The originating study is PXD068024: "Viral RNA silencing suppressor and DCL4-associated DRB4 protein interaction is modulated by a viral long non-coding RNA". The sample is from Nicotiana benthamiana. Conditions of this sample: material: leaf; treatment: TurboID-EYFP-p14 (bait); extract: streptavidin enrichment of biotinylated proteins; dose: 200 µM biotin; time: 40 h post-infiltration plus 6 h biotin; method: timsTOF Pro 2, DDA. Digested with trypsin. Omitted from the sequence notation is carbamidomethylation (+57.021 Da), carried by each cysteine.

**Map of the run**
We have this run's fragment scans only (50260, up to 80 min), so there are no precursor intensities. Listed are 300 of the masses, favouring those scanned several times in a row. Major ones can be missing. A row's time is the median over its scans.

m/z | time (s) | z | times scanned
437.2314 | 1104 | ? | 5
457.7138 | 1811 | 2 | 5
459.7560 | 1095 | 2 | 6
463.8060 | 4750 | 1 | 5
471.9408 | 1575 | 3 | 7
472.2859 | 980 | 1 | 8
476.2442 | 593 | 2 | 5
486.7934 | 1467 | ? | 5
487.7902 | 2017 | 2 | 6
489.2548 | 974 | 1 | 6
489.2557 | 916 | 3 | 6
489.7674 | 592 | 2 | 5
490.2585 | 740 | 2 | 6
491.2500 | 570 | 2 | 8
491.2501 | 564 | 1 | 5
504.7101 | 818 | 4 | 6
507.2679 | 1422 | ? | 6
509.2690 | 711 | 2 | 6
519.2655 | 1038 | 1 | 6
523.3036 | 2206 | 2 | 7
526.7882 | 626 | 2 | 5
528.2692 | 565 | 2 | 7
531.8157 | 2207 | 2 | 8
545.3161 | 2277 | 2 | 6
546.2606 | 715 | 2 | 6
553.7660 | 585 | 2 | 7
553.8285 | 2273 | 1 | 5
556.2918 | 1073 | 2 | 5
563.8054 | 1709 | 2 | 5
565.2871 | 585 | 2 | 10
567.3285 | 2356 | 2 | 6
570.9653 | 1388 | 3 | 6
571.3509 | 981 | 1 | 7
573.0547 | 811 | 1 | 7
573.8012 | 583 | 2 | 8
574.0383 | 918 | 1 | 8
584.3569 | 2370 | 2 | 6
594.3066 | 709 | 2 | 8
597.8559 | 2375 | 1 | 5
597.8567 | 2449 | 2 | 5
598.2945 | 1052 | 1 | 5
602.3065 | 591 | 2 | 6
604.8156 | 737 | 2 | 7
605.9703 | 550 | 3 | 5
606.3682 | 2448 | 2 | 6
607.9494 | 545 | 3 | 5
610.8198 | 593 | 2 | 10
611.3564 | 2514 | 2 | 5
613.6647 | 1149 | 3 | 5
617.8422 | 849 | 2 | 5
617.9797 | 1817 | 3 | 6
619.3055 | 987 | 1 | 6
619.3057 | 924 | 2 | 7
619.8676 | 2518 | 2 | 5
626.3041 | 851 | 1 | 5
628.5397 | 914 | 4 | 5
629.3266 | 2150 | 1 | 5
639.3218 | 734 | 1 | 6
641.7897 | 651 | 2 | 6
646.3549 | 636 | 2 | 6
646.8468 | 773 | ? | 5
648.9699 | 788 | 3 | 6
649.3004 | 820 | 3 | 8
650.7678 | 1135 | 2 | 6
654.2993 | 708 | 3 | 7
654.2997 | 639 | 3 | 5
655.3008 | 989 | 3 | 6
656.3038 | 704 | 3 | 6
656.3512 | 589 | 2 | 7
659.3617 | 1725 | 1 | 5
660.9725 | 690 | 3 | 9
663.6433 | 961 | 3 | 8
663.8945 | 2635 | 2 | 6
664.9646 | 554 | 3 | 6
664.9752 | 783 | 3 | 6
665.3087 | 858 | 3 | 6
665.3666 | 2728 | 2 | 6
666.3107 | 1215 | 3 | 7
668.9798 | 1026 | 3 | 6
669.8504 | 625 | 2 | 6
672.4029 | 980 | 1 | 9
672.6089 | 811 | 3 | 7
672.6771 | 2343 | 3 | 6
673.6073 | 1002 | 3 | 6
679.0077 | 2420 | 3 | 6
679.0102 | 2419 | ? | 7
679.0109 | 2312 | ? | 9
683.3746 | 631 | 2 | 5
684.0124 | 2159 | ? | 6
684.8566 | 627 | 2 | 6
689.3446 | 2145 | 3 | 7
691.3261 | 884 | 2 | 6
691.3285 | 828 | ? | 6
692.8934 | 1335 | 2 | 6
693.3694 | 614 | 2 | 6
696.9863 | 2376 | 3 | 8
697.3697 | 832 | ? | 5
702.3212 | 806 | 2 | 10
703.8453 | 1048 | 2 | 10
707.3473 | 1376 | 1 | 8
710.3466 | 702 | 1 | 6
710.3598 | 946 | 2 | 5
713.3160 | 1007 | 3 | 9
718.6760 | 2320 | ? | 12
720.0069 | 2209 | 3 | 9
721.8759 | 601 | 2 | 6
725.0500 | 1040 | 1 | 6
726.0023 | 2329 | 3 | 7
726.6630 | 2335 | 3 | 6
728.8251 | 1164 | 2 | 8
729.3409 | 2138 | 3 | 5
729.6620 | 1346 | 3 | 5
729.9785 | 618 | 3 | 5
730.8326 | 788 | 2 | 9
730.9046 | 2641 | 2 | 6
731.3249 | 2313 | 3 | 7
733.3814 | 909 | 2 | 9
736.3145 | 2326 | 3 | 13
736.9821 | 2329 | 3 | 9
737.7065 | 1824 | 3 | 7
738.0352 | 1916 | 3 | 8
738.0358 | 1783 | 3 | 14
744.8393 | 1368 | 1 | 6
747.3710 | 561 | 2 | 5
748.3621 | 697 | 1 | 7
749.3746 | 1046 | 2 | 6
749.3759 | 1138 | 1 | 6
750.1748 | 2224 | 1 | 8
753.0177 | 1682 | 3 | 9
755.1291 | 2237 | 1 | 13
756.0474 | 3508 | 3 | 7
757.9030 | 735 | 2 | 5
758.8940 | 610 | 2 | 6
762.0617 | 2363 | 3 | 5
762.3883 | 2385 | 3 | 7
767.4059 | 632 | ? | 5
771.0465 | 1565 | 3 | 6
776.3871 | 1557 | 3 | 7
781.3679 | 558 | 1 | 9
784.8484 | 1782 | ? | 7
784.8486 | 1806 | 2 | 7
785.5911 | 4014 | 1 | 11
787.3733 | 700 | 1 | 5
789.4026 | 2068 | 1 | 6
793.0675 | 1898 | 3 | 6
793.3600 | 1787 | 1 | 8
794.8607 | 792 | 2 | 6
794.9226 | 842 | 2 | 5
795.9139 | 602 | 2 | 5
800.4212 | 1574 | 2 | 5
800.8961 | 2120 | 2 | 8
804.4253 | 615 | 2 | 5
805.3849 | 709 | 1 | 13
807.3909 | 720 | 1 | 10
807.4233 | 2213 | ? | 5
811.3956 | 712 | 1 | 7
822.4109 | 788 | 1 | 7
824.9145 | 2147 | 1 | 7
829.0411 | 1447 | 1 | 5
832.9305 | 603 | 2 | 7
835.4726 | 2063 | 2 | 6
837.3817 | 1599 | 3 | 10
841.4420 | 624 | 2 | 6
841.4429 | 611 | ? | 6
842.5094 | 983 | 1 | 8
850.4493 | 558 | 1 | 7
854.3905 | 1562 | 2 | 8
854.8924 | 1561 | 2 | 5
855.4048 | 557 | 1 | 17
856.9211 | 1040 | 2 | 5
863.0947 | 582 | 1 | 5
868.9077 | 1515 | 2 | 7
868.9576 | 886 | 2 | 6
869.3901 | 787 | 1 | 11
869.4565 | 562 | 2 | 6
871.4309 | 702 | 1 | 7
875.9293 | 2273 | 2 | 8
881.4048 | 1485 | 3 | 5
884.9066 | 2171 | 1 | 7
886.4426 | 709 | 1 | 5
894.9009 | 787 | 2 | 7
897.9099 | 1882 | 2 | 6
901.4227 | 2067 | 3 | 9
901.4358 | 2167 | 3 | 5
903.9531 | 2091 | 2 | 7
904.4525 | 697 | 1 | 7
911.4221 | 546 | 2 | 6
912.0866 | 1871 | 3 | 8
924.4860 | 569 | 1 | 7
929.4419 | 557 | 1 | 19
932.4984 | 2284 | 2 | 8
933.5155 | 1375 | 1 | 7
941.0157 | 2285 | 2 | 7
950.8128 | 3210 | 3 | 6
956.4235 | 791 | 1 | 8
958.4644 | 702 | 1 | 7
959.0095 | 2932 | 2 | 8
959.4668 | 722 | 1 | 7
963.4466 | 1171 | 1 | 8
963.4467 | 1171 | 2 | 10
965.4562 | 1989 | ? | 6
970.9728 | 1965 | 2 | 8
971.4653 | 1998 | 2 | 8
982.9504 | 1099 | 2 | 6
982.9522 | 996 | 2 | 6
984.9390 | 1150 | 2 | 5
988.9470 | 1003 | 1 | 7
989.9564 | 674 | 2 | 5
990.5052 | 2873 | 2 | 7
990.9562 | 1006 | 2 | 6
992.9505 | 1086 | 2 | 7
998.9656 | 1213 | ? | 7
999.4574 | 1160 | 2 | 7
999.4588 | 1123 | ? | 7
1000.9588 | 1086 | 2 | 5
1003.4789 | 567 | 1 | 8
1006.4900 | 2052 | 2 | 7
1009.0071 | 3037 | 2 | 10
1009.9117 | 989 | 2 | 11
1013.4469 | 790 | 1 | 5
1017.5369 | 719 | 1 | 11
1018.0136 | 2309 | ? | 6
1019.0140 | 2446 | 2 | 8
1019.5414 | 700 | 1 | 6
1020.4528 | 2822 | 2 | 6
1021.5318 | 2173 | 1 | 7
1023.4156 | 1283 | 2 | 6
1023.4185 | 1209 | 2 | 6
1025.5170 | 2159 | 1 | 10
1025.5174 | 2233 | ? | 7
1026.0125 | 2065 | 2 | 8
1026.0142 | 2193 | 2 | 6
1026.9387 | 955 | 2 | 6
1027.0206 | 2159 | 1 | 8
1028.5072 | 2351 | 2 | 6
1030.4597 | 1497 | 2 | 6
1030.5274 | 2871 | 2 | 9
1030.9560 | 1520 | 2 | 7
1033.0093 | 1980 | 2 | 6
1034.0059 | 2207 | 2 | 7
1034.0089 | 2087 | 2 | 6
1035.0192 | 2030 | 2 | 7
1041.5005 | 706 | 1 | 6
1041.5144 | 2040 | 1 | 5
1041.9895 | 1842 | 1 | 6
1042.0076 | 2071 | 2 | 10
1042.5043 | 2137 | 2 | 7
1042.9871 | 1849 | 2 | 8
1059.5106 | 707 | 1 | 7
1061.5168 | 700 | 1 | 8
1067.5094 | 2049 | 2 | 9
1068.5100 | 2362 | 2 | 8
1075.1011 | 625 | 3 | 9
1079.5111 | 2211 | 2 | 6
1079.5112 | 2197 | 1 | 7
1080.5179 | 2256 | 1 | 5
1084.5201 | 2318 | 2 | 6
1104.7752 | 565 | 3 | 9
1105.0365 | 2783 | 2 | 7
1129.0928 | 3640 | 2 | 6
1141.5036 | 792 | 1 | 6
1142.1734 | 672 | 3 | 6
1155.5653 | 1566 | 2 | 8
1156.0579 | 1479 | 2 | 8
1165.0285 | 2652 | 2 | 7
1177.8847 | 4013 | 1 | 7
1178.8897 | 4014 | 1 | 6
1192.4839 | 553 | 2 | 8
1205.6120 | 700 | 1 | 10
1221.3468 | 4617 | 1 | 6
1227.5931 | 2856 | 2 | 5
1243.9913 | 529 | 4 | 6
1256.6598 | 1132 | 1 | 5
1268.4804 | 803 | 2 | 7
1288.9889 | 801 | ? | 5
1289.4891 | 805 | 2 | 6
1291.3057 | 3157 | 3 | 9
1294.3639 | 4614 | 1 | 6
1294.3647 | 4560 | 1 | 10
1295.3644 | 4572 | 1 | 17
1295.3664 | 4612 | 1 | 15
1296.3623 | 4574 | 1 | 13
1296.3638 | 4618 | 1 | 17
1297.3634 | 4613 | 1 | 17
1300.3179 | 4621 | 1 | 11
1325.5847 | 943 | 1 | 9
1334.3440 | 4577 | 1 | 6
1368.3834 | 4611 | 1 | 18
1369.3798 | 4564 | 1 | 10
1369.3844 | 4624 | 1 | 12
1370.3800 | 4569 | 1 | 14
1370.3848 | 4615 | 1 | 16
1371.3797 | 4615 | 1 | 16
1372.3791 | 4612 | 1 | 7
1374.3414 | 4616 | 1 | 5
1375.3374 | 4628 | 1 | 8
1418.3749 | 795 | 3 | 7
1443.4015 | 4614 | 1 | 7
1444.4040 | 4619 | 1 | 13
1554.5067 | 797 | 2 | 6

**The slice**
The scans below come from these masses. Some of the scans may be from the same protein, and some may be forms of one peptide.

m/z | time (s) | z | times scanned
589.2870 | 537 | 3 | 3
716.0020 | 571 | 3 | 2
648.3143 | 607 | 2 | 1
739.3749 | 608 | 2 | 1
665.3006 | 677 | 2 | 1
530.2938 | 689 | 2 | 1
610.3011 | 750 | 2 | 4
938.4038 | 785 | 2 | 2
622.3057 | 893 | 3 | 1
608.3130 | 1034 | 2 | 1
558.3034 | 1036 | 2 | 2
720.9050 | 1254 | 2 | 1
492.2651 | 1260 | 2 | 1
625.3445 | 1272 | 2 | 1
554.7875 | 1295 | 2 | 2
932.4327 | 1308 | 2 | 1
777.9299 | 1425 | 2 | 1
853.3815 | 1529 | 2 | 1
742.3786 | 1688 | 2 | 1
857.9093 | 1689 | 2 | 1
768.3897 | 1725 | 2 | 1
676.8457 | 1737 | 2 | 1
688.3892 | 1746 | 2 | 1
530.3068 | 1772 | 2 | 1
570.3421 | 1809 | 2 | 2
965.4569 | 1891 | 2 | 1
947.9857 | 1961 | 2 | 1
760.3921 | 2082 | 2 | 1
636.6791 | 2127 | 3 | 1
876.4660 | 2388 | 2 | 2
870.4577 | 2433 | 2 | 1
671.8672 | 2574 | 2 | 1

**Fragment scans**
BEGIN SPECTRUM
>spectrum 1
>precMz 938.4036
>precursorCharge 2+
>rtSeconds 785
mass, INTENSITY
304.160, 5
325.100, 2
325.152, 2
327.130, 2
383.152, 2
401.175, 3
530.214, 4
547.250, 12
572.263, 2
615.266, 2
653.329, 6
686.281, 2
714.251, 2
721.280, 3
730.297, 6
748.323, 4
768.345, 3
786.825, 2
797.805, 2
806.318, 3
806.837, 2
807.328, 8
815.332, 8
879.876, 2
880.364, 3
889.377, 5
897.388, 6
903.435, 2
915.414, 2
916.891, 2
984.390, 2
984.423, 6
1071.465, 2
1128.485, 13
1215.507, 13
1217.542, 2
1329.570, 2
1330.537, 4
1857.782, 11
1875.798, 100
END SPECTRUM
Identified fragments:
304.16: b3
401.18: b4-NH3
530.21: b5-NH3
547.25: b5
653.33: y5
721.28: y13-NH3^2+
748.32: b7
768.35: y6
786.83: y14^2+
806.32: y15-H2O^2+
806.84: y15-NH3^2+
815.33: y15^2+
879.88: y16-H2O^2+
880.36: y7-NH3
897.39: y7
984.42: y8
1071.47: y9
1128.49: y10
1215.51: y11
1329.57: y12
1875.80: precursor
Putative peptide: VFGNENSGSSEDSYVER [0.99]

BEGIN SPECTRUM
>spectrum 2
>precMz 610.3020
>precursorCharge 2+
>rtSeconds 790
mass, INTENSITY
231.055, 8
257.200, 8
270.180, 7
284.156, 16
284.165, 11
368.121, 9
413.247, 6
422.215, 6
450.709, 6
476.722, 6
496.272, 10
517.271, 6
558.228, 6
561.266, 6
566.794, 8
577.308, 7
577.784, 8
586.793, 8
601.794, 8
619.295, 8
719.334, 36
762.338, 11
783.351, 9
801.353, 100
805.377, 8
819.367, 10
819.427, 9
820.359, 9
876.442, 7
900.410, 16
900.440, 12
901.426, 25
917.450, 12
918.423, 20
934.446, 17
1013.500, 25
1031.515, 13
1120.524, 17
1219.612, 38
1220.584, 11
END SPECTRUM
Identified fragments:
601.79: precursor-NH3^2+
619.30: y6
819.43: y8
934.45: y9
1120.52: y10
Putative peptide: VWDISDDGKGK [0.75]; alternatively anything else [0.25]

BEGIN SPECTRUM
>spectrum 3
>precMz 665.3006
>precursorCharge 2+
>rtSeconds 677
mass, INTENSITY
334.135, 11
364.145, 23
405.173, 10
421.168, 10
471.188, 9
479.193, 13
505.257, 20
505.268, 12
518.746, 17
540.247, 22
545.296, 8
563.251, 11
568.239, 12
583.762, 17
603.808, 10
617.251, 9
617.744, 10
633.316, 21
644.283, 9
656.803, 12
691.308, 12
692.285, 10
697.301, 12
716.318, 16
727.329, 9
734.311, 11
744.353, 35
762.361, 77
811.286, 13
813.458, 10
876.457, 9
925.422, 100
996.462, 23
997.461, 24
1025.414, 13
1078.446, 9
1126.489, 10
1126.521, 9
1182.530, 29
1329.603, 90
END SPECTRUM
Identified fragments:
334.14: b3
364.15: internal EAY
405.17: b4
421.17: internal YEQ
505.26: y5
563.25: y10^2+
568.24: b5
633.32: y6
744.35: y7-H2O
762.36: y7
925.42: y8
996.46: y9
997.46: y9 M+1
1025.41: b9
1182.53: y11
Putative peptide: FGEAYEQAESAK [0.99]

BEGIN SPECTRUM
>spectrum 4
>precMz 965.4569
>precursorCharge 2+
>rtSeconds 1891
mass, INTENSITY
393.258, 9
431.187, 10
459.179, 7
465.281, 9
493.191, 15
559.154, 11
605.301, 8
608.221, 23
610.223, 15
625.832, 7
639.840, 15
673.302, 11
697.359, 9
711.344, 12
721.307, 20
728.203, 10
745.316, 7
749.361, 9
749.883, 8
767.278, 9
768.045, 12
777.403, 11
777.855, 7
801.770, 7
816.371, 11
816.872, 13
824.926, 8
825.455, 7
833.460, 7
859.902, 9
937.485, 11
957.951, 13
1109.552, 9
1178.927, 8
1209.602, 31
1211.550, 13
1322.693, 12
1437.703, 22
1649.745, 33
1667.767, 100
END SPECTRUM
Identified fragments: nothing assigned
Putative peptide: no confident match

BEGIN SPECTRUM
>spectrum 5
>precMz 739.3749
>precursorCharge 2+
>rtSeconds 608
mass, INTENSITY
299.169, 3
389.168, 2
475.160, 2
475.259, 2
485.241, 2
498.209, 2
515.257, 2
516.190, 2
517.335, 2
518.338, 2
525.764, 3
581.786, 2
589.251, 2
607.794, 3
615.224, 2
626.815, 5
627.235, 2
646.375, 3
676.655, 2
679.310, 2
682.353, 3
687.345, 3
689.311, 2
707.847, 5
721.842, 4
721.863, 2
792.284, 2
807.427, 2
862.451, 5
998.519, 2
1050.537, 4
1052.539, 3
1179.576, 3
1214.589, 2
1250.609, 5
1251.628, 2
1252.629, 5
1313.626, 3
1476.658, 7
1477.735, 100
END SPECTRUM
Identified fragments:
299.17: b3
517.34: y4
525.76: y9^2+
581.79: y10-NH3^2+
646.38: y5
682.35: y12^2+
862.45: y7
1050.54: y9
1179.58: y10
1250.61: y11
1313.63: b12-H2O
1477.74: precursor
Putative peptide: NLAESTTDEELKK [0.99]

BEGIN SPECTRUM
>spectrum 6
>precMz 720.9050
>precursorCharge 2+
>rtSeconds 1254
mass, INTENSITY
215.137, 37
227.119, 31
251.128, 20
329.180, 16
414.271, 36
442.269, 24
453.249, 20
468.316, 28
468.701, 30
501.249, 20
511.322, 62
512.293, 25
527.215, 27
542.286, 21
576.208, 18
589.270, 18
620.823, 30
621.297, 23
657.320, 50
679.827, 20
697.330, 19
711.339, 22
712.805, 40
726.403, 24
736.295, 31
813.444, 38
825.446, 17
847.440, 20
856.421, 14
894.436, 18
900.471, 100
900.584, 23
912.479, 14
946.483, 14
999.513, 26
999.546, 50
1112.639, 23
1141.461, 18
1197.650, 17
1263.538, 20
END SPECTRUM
Identified fragments:
215.14: b2
329.18: b3
414.27: y4
442.27: b4
511.32: y5
726.40: y7
813.44: y8
825.45: b8-H2O
900.47: y9
912.48: b9-H2O
999.55: y10
1112.64: y11
1197.65: b12
Putative peptide: ITNLVSSQSPGIPK [0.99]

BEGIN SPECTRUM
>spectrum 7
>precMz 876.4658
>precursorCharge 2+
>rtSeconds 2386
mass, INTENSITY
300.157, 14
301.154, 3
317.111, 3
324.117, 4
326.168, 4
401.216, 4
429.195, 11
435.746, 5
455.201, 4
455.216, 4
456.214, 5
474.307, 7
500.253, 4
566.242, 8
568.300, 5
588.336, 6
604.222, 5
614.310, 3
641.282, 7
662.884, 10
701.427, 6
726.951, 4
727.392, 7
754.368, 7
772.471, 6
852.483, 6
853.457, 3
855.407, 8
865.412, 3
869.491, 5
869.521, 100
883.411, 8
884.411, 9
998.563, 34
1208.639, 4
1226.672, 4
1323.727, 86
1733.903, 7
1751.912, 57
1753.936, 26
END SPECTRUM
Identified fragments:
300.16: b3
429.20: b4
455.22: internal EPDL
474.31: y4
588.34: y5
641.28: b6
701.43: y6
754.37: b7
772.47: y7
852.48: y8-NH3
855.41: a8
869.52: y8
883.41: b8
884.41: b8 M+1
998.56: y9
1226.67: y11
1323.73: y12
1751.91: precursor
Putative peptide: LGEEPDLEPALNSVLR [0.99]

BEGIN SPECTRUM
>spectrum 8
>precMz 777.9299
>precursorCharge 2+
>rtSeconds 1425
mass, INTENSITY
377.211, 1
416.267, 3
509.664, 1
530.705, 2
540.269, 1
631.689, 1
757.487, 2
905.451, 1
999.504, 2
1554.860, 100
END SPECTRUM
Identified fragments:
377.21: b7^2+
416.27: y4
1554.86: precursor
Putative peptide: RGDTPILVATDVAAR [0.60]; alternatively anything else [0.40]

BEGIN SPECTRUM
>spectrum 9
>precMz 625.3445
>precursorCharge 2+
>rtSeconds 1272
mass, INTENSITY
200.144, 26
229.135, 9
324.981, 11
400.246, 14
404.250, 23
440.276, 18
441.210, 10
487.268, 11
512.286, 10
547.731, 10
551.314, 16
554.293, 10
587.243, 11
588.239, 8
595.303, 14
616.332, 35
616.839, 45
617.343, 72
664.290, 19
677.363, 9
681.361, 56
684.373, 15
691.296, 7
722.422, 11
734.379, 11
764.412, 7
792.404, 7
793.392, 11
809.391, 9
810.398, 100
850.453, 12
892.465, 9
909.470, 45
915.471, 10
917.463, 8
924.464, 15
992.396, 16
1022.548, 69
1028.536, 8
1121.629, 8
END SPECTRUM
Identified fragments:
404.25: y4
551.31: b5-H2O
616.33: precursor-H2O^2+
616.84: precursor-NH3^2+
681.36: y6
792.40: y7-H2O
810.40: y7
909.47: y8
915.47: b8-H2O
1022.55: y9
1028.54: b9-H2O
1121.63: y10
Putative peptide: QVLVENYSLGK [0.99]

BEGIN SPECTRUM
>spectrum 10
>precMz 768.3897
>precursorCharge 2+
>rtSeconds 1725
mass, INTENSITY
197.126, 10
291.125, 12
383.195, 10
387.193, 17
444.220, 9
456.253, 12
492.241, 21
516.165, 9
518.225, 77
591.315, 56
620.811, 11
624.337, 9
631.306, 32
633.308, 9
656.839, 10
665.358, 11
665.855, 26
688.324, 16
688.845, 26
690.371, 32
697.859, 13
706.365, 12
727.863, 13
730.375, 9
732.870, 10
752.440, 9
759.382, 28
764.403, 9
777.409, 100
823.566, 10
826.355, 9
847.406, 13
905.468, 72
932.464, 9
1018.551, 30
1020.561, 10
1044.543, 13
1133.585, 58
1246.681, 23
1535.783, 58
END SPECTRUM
Identified fragments:
492.24: y4
518.23: b5
591.32: y5
631.31: b6
688.85: y12-NH3^2+
690.37: y6
732.87: y13^2+
759.38: b7
777.41: y7
905.47: y8
1018.55: y9
1044.54: b10
1133.59: y10
1246.68: y11
Putative peptide: AAM[Oxidation]LDLQSVVTESR [0.99]

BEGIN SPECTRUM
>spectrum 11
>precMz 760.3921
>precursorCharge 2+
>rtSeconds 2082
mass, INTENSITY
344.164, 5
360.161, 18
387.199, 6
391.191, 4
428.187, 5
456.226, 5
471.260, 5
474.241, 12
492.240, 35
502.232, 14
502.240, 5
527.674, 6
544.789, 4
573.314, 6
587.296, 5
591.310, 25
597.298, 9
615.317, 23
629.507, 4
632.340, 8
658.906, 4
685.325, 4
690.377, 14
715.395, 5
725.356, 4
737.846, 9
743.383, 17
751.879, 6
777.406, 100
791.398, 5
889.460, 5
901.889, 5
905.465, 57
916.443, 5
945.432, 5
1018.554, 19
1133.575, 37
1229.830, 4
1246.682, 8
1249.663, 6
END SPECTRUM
Compared with scan 10, this peptide measures about 16.00 Da lighter. Recurring here: scan 10's y4, y5, y6, y7, y8, y9 and y10. Shifted by that mass: scan 10's b5 to 502.23, b6 to 615.32, b7 to 743.38.
Identified fragments:
360.16: internal MLD
387.20: b4
391.19: y3
492.24: y4
502.23: b5
591.31: y5
597.30: b6-H2O
615.32: b6
690.38: y6
725.36: b7-H2O
743.38: b7
751.88: precursor-NH3^2+
777.41: y7
905.47: y8
1018.55: y9
1133.58: y10
Putative peptide: AAMLDLQSVVTESR [0.99]

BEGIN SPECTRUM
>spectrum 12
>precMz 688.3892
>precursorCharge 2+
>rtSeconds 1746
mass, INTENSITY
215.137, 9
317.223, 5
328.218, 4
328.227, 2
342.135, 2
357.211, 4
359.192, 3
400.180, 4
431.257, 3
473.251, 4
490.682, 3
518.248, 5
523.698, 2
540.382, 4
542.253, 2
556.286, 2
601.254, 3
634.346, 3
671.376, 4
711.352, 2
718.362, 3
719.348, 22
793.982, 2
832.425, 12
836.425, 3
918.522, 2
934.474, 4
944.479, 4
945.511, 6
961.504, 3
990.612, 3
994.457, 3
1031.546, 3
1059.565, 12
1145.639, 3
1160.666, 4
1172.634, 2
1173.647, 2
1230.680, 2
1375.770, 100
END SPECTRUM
Identified fragments:
317.22: y3
400.18: internal NDGI
431.26: y4
556.29: b5
719.35: b6
832.43: b7
945.51: b8
990.61: y9
1059.57: b9
1172.63: b10
1173.65: b10 M+1
1375.77: precursor
Putative peptide: RNDGIYIINLGK [0.99]

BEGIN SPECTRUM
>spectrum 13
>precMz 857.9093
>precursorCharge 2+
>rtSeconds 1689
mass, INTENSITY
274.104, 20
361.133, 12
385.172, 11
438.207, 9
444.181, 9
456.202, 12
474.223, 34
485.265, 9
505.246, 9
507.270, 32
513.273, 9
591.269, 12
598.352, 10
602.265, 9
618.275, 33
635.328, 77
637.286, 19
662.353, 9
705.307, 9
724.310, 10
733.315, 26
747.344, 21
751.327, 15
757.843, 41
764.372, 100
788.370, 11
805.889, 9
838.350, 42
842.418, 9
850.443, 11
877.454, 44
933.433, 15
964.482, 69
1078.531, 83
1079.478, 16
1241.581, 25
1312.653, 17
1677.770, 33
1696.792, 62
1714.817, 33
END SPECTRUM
Identified fragments:
274.10: internal SDA
385.17: b4-H2O
474.22: b5
507.27: y4
635.33: y5
637.29: b6
733.32: b7-H2O
747.34: y6-NH3
751.33: b7
757.84: y13^2+
764.37: y6
805.89: y14-NH3^2+
838.35: b8
877.45: y7
933.43: b9-H2O
964.48: y8
1078.53: y9
1241.58: y10
1714.82: precursor
Putative peptide: SLSDAYNSLEQANFR [0.99]

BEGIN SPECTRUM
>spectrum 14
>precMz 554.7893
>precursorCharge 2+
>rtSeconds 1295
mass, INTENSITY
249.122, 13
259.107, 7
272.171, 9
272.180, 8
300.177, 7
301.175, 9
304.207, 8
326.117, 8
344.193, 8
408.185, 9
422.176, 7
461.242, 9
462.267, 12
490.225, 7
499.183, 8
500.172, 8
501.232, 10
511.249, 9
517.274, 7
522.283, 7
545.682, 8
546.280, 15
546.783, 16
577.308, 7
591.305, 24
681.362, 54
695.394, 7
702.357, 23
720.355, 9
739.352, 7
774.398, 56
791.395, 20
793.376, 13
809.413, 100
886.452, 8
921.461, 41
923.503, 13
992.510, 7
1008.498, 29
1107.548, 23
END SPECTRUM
Identified fragments:
272.18: a2
511.25: y5
546.28: precursor-NH3^2+
546.78: precursor-NH3^2+ M+1
681.36: y7
791.40: y8-H2O
809.41: y8
Putative peptide: WIQGIGYSGK [0.90]

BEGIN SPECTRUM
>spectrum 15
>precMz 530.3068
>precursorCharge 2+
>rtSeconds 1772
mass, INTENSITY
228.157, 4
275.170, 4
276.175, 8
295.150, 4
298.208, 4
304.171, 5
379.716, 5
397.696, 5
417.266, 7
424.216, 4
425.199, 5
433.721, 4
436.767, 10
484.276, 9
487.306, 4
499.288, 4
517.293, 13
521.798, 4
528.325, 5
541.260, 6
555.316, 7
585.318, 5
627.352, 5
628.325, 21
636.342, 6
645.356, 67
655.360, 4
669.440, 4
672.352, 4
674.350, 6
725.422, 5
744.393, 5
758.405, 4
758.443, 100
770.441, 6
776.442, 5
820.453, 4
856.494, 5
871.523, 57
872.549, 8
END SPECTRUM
Identified fragments:
275.17: y3
484.28: internal IIQE
499.29: y5-H2O
517.29: y5
521.80: precursor-NH3^2+
627.35: y6-H2O
628.33: y6-NH3
645.36: y6
672.35: b6
758.44: y7
856.49: b8
871.52: y8
Putative peptide: STIIQELAGK [0.99]

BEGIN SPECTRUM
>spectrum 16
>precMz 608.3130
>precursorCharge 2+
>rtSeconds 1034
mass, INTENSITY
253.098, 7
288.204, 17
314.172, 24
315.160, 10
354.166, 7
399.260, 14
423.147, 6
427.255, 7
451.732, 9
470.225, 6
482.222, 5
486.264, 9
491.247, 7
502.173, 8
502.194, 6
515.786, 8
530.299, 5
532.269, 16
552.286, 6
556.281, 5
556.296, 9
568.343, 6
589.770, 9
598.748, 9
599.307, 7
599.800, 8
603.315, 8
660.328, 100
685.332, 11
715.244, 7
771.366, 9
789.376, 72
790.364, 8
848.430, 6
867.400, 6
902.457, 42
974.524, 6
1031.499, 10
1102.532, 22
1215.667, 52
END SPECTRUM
Identified fragments:
288.20: y2
314.17: b3
399.26: a4
427.26: b4
451.73: y8^2+
532.27: y4
556.30: b5
599.31: precursor-H2O^2+
599.80: precursor-NH3^2+
603.32: y5
660.33: y6
771.37: y7-H2O
789.38: y7
902.46: y8
1031.50: y9
1102.53: y10
Putative peptide: IAEIEGAEDIR [0.99]

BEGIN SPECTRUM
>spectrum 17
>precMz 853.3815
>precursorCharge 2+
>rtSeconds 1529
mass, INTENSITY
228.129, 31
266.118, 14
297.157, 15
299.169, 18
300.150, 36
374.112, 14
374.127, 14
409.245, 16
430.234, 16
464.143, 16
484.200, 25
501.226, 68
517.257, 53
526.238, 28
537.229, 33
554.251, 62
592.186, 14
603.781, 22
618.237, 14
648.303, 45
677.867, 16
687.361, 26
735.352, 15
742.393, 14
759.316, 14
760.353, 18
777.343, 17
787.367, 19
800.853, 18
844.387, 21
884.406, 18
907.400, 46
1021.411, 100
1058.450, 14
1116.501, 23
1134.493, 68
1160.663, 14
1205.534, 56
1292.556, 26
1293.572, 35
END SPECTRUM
Identified fragments:
299.17: internal ALN
300.15: b3
430.23: y4
484.20: b5-NH3
501.23: b5
517.26: y5
554.25: b6-H2O
648.30: y6
760.35: y14^2+
777.34: y7
787.37: y15-NH3^2+
844.39: precursor-H2O^2+
1021.41: y9
1058.45: b10
1116.50: y10-H2O
1134.49: y10
1205.53: y11
1292.56: y12
Putative peptide: DALNSALDEEMSADPK [0.99]

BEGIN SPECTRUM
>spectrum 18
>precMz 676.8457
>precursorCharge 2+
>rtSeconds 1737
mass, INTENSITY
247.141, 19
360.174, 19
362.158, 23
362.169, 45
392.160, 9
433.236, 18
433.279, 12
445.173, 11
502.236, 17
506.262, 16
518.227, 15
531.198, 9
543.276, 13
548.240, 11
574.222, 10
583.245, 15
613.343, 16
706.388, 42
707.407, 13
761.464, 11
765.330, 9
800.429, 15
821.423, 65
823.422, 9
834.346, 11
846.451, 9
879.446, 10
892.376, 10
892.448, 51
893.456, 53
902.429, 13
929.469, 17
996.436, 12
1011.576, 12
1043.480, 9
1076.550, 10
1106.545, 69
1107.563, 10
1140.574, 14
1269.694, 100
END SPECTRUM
Identified fragments:
247.14: b2
362.17: b3
706.39: y6
821.42: y7
892.45: y8
893.46: y8 M+1
1106.55: y10
Putative peptide: FVDVADAPYLSR [0.90]

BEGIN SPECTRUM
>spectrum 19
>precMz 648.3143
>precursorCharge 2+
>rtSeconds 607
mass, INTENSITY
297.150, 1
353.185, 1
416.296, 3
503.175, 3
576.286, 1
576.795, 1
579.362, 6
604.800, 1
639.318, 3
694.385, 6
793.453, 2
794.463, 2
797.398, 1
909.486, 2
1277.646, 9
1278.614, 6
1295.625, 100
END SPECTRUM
Identified fragments:
416.30: y3
503.18: b5
576.29: y9^2+
579.36: y4
604.80: y10^2+
694.39: y5
793.45: y6
1295.63: precursor
Putative peptide: SGENDVDYIKR [0.99]

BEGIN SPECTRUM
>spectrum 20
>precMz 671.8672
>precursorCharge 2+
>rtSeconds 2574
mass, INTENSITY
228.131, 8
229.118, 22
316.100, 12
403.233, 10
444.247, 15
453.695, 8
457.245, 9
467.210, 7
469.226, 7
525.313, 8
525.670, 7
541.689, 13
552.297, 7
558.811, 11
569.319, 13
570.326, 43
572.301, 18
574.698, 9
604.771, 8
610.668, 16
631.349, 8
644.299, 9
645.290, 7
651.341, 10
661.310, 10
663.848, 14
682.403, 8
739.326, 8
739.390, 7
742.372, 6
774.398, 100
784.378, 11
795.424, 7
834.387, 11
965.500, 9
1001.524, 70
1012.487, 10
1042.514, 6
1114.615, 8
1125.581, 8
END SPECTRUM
Identified fragments:
229.12: b2
403.23: y4
444.25: y8^2+
552.30: b5-NH3
569.32: b5
644.30: y6-NH3
661.31: y6
682.40: b6
774.40: y7
1001.52: y9
1114.62: y10
Putative peptide: DLINILEEAGQK [0.99]

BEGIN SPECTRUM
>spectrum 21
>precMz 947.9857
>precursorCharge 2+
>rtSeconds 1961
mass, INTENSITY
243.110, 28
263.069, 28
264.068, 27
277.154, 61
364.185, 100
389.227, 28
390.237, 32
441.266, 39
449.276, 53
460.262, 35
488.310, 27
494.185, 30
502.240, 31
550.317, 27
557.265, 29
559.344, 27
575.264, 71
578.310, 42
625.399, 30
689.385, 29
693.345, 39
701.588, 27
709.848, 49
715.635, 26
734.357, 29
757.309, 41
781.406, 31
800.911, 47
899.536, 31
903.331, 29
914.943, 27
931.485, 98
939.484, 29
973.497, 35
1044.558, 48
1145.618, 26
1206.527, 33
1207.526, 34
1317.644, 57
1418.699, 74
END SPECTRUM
Identified fragments:
277.15: b2
364.19: b3
488.31: y4
559.34: y5
578.31: b5
709.85: y13^2+
800.91: y15-H2O^2+
931.49: y8
939.48: precursor-NH3^2+
1044.56: y9
1145.62: y10
1317.64: y12
1418.70: y13
Putative peptide: LYSITGDTLNEEAVLEK [0.99]

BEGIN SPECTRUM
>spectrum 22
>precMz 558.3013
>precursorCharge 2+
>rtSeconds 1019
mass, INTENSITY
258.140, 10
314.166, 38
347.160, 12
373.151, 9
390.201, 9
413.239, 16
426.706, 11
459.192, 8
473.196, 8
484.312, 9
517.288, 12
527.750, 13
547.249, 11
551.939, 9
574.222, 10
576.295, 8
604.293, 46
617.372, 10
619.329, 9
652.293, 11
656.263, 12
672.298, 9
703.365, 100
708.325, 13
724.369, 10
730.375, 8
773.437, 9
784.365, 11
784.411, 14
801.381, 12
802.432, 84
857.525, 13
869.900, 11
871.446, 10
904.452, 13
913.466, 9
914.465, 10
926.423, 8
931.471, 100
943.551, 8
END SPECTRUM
Identified fragments:
258.14: y2-NH3
314.17: b3
390.20: y3
413.24: b4
604.29: y5
703.37: y6
784.41: y7-H2O
802.43: y7
913.47: y8-H2O
914.47: y8-H2O M+1
931.47: y8
Putative peptide: AIEVVDVDQK [0.99]

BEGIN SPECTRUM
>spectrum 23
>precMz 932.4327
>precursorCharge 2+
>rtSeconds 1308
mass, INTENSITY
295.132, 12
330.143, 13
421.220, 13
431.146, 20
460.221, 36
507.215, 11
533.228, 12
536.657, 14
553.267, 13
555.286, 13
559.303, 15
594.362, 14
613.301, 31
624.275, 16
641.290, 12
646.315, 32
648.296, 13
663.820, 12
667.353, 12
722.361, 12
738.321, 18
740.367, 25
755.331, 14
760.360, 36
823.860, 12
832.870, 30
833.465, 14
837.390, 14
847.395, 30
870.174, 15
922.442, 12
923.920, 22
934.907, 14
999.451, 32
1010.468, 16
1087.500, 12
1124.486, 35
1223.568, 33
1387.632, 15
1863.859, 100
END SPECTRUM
Identified fragments:
460.22: b5-H2O
613.30: a6
641.29: b6
646.32: y6
722.36: b7-H2O
740.37: b7
760.36: y7
823.86: y15-NH3^2+
837.39: b8-NH3
847.40: y8
923.92: precursor-NH3^2+
999.45: b9-H2O
1010.47: y9
1124.49: y10
1223.57: y11
1863.86: precursor
Putative peptide: SLGYGYVNYSNP[Oxidation]TDAAR [0.35]; alternatively anything else [0.65]

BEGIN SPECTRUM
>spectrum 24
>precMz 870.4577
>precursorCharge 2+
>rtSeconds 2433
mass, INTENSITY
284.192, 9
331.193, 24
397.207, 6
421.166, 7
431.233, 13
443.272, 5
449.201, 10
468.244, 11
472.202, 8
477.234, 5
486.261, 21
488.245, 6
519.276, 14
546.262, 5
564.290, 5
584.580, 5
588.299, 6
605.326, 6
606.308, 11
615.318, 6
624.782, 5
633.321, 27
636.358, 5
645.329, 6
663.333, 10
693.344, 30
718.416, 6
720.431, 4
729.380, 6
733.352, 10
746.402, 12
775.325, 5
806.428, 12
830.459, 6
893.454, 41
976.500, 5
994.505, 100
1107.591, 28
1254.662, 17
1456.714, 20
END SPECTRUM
Identified fragments:
284.19: b3
331.19: y3
449.20: internal VSDF
468.24: b5-H2O
477.23: internal DFIT
486.26: b5
519.28: y5
588.30: y6-H2O
605.33: a6
606.31: y6
615.32: b6-H2O
633.32: b6
693.34: y7
718.42: a7
746.40: b7
806.43: y8
893.45: y9
976.50: y10-H2O
994.51: y10
1107.59: y11
1254.66: y12
1456.71: y14
Putative peptide: AIVSDFITSLSSSTPSK [0.99]

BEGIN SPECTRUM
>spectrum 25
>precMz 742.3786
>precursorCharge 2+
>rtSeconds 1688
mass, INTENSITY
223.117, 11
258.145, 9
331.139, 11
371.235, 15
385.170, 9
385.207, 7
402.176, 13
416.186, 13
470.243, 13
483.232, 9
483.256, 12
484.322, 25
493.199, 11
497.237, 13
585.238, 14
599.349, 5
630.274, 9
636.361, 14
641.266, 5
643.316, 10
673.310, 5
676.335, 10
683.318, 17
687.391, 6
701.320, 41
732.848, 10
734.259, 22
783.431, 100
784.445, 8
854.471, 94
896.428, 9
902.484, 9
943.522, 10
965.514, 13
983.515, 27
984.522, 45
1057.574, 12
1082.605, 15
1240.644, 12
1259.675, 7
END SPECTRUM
Identified fragments:
258.15: internal SAV
331.14: b3
371.24: y3
385.17: internal EAPS
402.18: b4
483.23: b5-H2O
483.26: y9-H2O^2+
484.32: y4
599.35: y5
683.32: b7-H2O
701.32: b7
783.43: y7
854.47: y8
965.51: y9-H2O
983.52: y9
1240.64: y12
Putative peptide: GWSAVEAPSDIPVR [0.99]

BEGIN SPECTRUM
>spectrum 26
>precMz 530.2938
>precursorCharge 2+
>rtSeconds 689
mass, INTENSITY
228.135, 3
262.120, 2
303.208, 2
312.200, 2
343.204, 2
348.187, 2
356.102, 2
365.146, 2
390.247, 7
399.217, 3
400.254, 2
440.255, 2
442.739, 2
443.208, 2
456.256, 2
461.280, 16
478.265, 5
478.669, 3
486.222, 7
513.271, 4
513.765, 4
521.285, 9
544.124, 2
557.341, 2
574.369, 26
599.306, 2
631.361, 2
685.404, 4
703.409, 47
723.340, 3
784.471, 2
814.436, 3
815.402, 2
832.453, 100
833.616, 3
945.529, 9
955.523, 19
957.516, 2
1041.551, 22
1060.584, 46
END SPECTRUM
Identified fragments:
228.14: b2
343.20: y6-H2O^2+
390.25: y3
400.25: internal LASK
461.28: y4
486.22: b4
521.29: precursor-H2O^2+
557.34: y5-NH3
574.37: y5
599.31: b5
685.40: y6-H2O
703.41: y6
814.44: y7-H2O
832.45: y7
945.53: y8
Putative peptide: NLEELASKR [0.99]

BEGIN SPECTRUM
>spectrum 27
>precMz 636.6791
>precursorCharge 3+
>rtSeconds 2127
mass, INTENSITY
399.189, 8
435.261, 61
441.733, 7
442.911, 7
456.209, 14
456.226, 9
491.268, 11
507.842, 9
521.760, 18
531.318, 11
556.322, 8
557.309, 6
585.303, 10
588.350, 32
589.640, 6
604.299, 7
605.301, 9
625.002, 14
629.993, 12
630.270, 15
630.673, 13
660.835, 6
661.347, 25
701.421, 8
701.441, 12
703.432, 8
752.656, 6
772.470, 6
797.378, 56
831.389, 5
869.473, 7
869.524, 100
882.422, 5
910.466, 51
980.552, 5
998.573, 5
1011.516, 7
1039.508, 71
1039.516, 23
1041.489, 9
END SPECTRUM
Relative to scan 7, this peptide measures about 156.10 Da heavier. The peaks in common include that scan's y5, y6, y7, y8 and y9. Shifted by that mass: that scan's b4 to 585.30 (b5 here), b6 to 797.38 (b7 here), b7 to 910.47 (b8 here), b8 to 1039.51 (b9 here).
Identified fragments:
399.19: b7^2+
435.26: y8^2+
491.27: y9-NH3^2+
556.32: y10^2+
585.30: b5
588.35: y5
604.30: b11^2+
630.67: precursor-H2O^3+
660.84: b12^2+
701.42: y6
772.47: y7
797.38: b7
869.52: y8
910.47: b8
980.55: y9-H2O
998.57: y9
1011.52: a9
1039.51: b9
Putative peptide: RLGEEPDLEPALNSVLR [0.90]

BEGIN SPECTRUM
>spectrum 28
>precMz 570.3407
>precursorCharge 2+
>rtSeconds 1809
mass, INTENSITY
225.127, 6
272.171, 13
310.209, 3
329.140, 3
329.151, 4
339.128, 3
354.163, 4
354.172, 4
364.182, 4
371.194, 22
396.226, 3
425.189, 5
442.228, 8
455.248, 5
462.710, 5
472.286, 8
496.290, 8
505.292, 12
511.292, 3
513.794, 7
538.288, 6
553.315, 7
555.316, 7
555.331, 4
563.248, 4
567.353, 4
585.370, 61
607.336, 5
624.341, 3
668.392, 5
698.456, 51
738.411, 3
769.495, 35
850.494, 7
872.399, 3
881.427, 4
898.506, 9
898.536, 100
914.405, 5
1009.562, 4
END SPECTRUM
Identified fragments:
225.13: b2-NH3
272.17: y2
354.16: b3-NH3
371.19: b3
442.23: b4
472.29: y4
505.29: y9-NH3^2+
513.79: y9^2+
538.29: b5-NH3
555.32: b5
567.35: y5-H2O
585.37: y5
668.39: b6
698.46: y6
738.41: b7-NH3
769.50: y7
850.49: b8-H2O
898.54: y8
1009.56: y9-NH3
Putative peptide: LQEAILSIPR [0.99]

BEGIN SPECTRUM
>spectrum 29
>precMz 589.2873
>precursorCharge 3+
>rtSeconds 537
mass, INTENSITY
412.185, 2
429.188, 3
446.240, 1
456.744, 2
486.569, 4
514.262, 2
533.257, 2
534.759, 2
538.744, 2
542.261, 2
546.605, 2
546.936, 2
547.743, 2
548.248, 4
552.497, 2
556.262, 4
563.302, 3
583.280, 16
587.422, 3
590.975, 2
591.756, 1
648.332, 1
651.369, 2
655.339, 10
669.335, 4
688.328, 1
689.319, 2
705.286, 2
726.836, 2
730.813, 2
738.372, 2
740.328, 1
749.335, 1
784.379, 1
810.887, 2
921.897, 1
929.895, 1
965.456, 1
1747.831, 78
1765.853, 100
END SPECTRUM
Identified fragments:
429.19: b3
456.74: y8^2+
546.61: y14^3+
546.94: y14^3+ M+1
547.74: b9-NH3^2+
556.26: b9^2+
563.30: y10^2+
583.28: precursor-H2O^3+
655.34: y6
669.34: y12^2+
688.33: b12-H2O^2+
740.33: b6
784.38: y7
810.89: y14-NH3^2+
965.46: b8-NH3
1765.85: precursor
Putative peptide: QYHPDVNKEPNAPEK [0.90]

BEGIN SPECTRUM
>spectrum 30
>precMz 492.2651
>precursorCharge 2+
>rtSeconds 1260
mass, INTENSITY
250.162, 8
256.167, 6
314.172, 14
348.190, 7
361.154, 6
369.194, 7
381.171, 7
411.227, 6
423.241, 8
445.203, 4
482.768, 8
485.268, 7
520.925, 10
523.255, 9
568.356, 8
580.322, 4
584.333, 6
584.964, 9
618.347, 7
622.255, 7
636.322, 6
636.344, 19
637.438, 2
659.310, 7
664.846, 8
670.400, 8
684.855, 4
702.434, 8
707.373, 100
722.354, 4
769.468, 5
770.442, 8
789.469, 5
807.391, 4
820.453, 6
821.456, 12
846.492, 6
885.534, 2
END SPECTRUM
Identified fragments:
256.17: internal ALA
348.19: b3
523.26: y5
636.34: y6
707.37: y7
820.45: y8
Putative peptide: YLALASSMK [0.99]

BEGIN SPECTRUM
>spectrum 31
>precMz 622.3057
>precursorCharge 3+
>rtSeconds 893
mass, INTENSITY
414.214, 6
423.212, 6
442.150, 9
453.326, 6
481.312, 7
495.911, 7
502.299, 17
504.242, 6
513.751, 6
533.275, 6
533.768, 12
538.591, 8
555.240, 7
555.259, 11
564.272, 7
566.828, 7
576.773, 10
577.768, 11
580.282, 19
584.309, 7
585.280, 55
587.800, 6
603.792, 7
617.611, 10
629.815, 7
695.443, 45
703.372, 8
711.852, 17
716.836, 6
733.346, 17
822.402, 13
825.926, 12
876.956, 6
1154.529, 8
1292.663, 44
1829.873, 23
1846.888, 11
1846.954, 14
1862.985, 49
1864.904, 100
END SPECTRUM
Identified fragments:
442.15: b4-H2O
533.28: y8^2+
555.24: b5-H2O
577.77: b10-H2O^2+
580.28: y4
703.37: y11^2+
822.40: y6
1154.53: b10-H2O
1292.66: y10
1864.90: precursor
Putative peptide: ESENLQVKDELYNQR [0.90]

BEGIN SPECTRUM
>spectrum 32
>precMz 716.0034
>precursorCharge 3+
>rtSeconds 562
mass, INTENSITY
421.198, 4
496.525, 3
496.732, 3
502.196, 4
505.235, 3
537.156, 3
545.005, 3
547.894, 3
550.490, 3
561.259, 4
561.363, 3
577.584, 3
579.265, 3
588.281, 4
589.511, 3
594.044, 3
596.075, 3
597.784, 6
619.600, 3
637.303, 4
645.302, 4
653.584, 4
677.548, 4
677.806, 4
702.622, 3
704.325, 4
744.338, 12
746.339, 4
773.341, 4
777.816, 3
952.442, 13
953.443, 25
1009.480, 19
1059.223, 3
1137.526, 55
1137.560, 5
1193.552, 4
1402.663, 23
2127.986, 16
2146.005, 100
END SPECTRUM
Identified fragments:
421.20: b8^2+
496.73: b10-NH3^2+
502.20: internal PM[Oxidation]GAE
505.24: b10^2+
588.28: b12-H2O^2+
637.30: b13-NH3^2+
645.30: y6
744.34: b7
952.44: y20^2+
953.44: y10
1009.48: b10
1137.53: y12
1193.55: b12
1402.66: y15
2146.01: precursor
Putative peptide: NKPM[Oxidation]GAEPPAPSPGGPPSGNDR [0.90]

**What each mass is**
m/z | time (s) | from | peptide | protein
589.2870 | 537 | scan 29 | QYHPDVNKEPNAPEK | DnaJ homolog 1, mitochondrial (A0A1U7X0K0)
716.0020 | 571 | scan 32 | NKPM[Oxidation]GAEPPAPSPGGPPSGNDR | RNA helicase (A0A1U7W4Y3)
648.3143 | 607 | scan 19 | SGENDVDYIKR | Golgin candidate 6 (A0A1U7V4Z0)
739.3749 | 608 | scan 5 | NLAESTTDEELKK | Polyadenylate-binding protein (A0A1S4BES8)
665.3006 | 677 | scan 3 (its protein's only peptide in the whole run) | FGEAYEQAESAK | Uncharacterized protein LOC104221462 (A0A1U7W853) (rests on one peptide)
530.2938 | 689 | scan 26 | NLEELASKR | Golgin candidate 6 (A0A1U7V4Z0)
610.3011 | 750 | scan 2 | VWDISDDGKGK (uncertain) | 66 kDa stress protein-like (A0A1U7UYW7), if the peptide is right
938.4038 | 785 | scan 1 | VFGNENSGSSEDSYVER | Golgin candidate 6 (A0A1U7V4Z0)
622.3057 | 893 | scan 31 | ESENLQVKDELYNQR | Vam6/Vps39-like protein (A0A1U7WAX4)
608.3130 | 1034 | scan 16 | IAEIEGAEDIR | Vam6/Vps39-like protein (A0A1U7WAX4)
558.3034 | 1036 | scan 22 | AIEVVDVDQK | Pumilio homolog 2-like isoform X1 (A0A1U7YG70)
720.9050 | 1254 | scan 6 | ITNLVSSQSPGIPK | Vam6/Vps39-like protein (A0A1U7WAX4)
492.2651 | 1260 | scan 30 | YLALASSMK | Golgin candidate 6 (A0A1U7V4Z0)
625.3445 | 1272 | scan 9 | QVLVENYSLGK | PHI-1
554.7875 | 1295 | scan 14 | WIQGIGYSGK | 66 kDa stress protein-like (A0A1U7UYW7)
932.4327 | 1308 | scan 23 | SLGYGYVNYSNP[Oxidation]TDAAR (only a guess) | Polyadenylate-binding protein (A0A1S4BES8), if the peptide is right
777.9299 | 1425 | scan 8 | RGDTPILVATDVAAR (uncertain) | RNA helicase (A0A1U7W4Y3), if the peptide is right
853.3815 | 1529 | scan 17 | DALNSALDEEMSADPK | Pyruvate dehydrogenase E1 component subunit beta (A0A1U7WP28)
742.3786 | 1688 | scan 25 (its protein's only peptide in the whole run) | GWSAVEAPSDIPVR | Pentatricopeptide repeat-containing protein At4g35850, mitochondrial (A0A1U7WVG3) (rests on one peptide)
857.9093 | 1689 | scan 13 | SLSDAYNSLEQANFR | Golgin candidate 6 (A0A1U7V4Z0)
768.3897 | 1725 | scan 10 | AAM[Oxidation]LDLQSVVTESR | Golgin candidate 6 (A0A1U7V4Z0)
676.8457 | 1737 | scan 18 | FVDVADAPYLSR | Vam6/Vps39-like protein (A0A1U7WAX4)
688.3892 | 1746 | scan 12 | RNDGIYIINLGK | Small ribosomal subunit protein uS2 (A0A1U7XTQ8)
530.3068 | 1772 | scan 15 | STIIQELAGK | Pumilio homolog 2-like isoform X1 (A0A1U7YG70)
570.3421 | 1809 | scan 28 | LQEAILSIPR | Golgin candidate 6 (A0A1U7V4Z0)
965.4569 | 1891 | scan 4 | unassigned | -
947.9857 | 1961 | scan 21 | LYSITGDTLNEEAVLEK | 66 kDa stress protein-like (A0A1U7UYW7)
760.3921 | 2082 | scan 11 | AAMLDLQSVVTESR | Golgin candidate 6 (A0A1U7V4Z0)
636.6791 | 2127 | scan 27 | RLGEEPDLEPALNSVLR | Golgin candidate 6 (A0A1U7V4Z0)
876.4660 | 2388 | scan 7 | LGEEPDLEPALNSVLR | Golgin candidate 6 (A0A1U7V4Z0)
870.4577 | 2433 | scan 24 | AIVSDFITSLSSSTPSK | PHI-1
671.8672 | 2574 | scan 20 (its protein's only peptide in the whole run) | DLINILEEAGQK | RNA helicase (A0A1U7YSB3) (rests on one peptide)

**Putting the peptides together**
- Scans 1, 7, 10, 11, 13, 19, 26, 27, 28 and 30: 9 peptides of Golgin candidate 6 (LOC104215205, A0A1U7V4Z0, Nicotiana sylvestris). These scans cover residues 14-30, 46-59, 161-170, 356-380, 502-510, 710-720 and 814-828 of its 911 residues.
- Scans 6, 16, 18 and 31: 4 peptides of Vam6/Vps39-like protein (LOC104226775, A0A1U7WAX4, Nicotiana sylvestris). These scans cover residues 397-408, 807-820, 837-847 and 933-947 of its 1004 residues.
- Scans 9 and 24: 2 peptides of Protein PHOSPHATE-INDUCED 1 (PHI-1, O82161, Nicotiana tabacum). These scans cover residues 66-82 and 114-124 of its 313 residues.
- Scans 14 and 21: 2 peptides of 66 kDa stress protein-like (LOC104210682, A0A1U7UYW7, Nicotiana sylvestris). These scans cover residues 352-361 and 473-489 of its 609 residues. Scan 2 may belong here too.
- Scans 15 and 22: 2 peptides of Pumilio homolog 2-like isoform X1 (LOC104247748, A0A1U7YG70, Nicotiana sylvestris). These scans cover residues 729-738 and 848-857 of its 971 residues.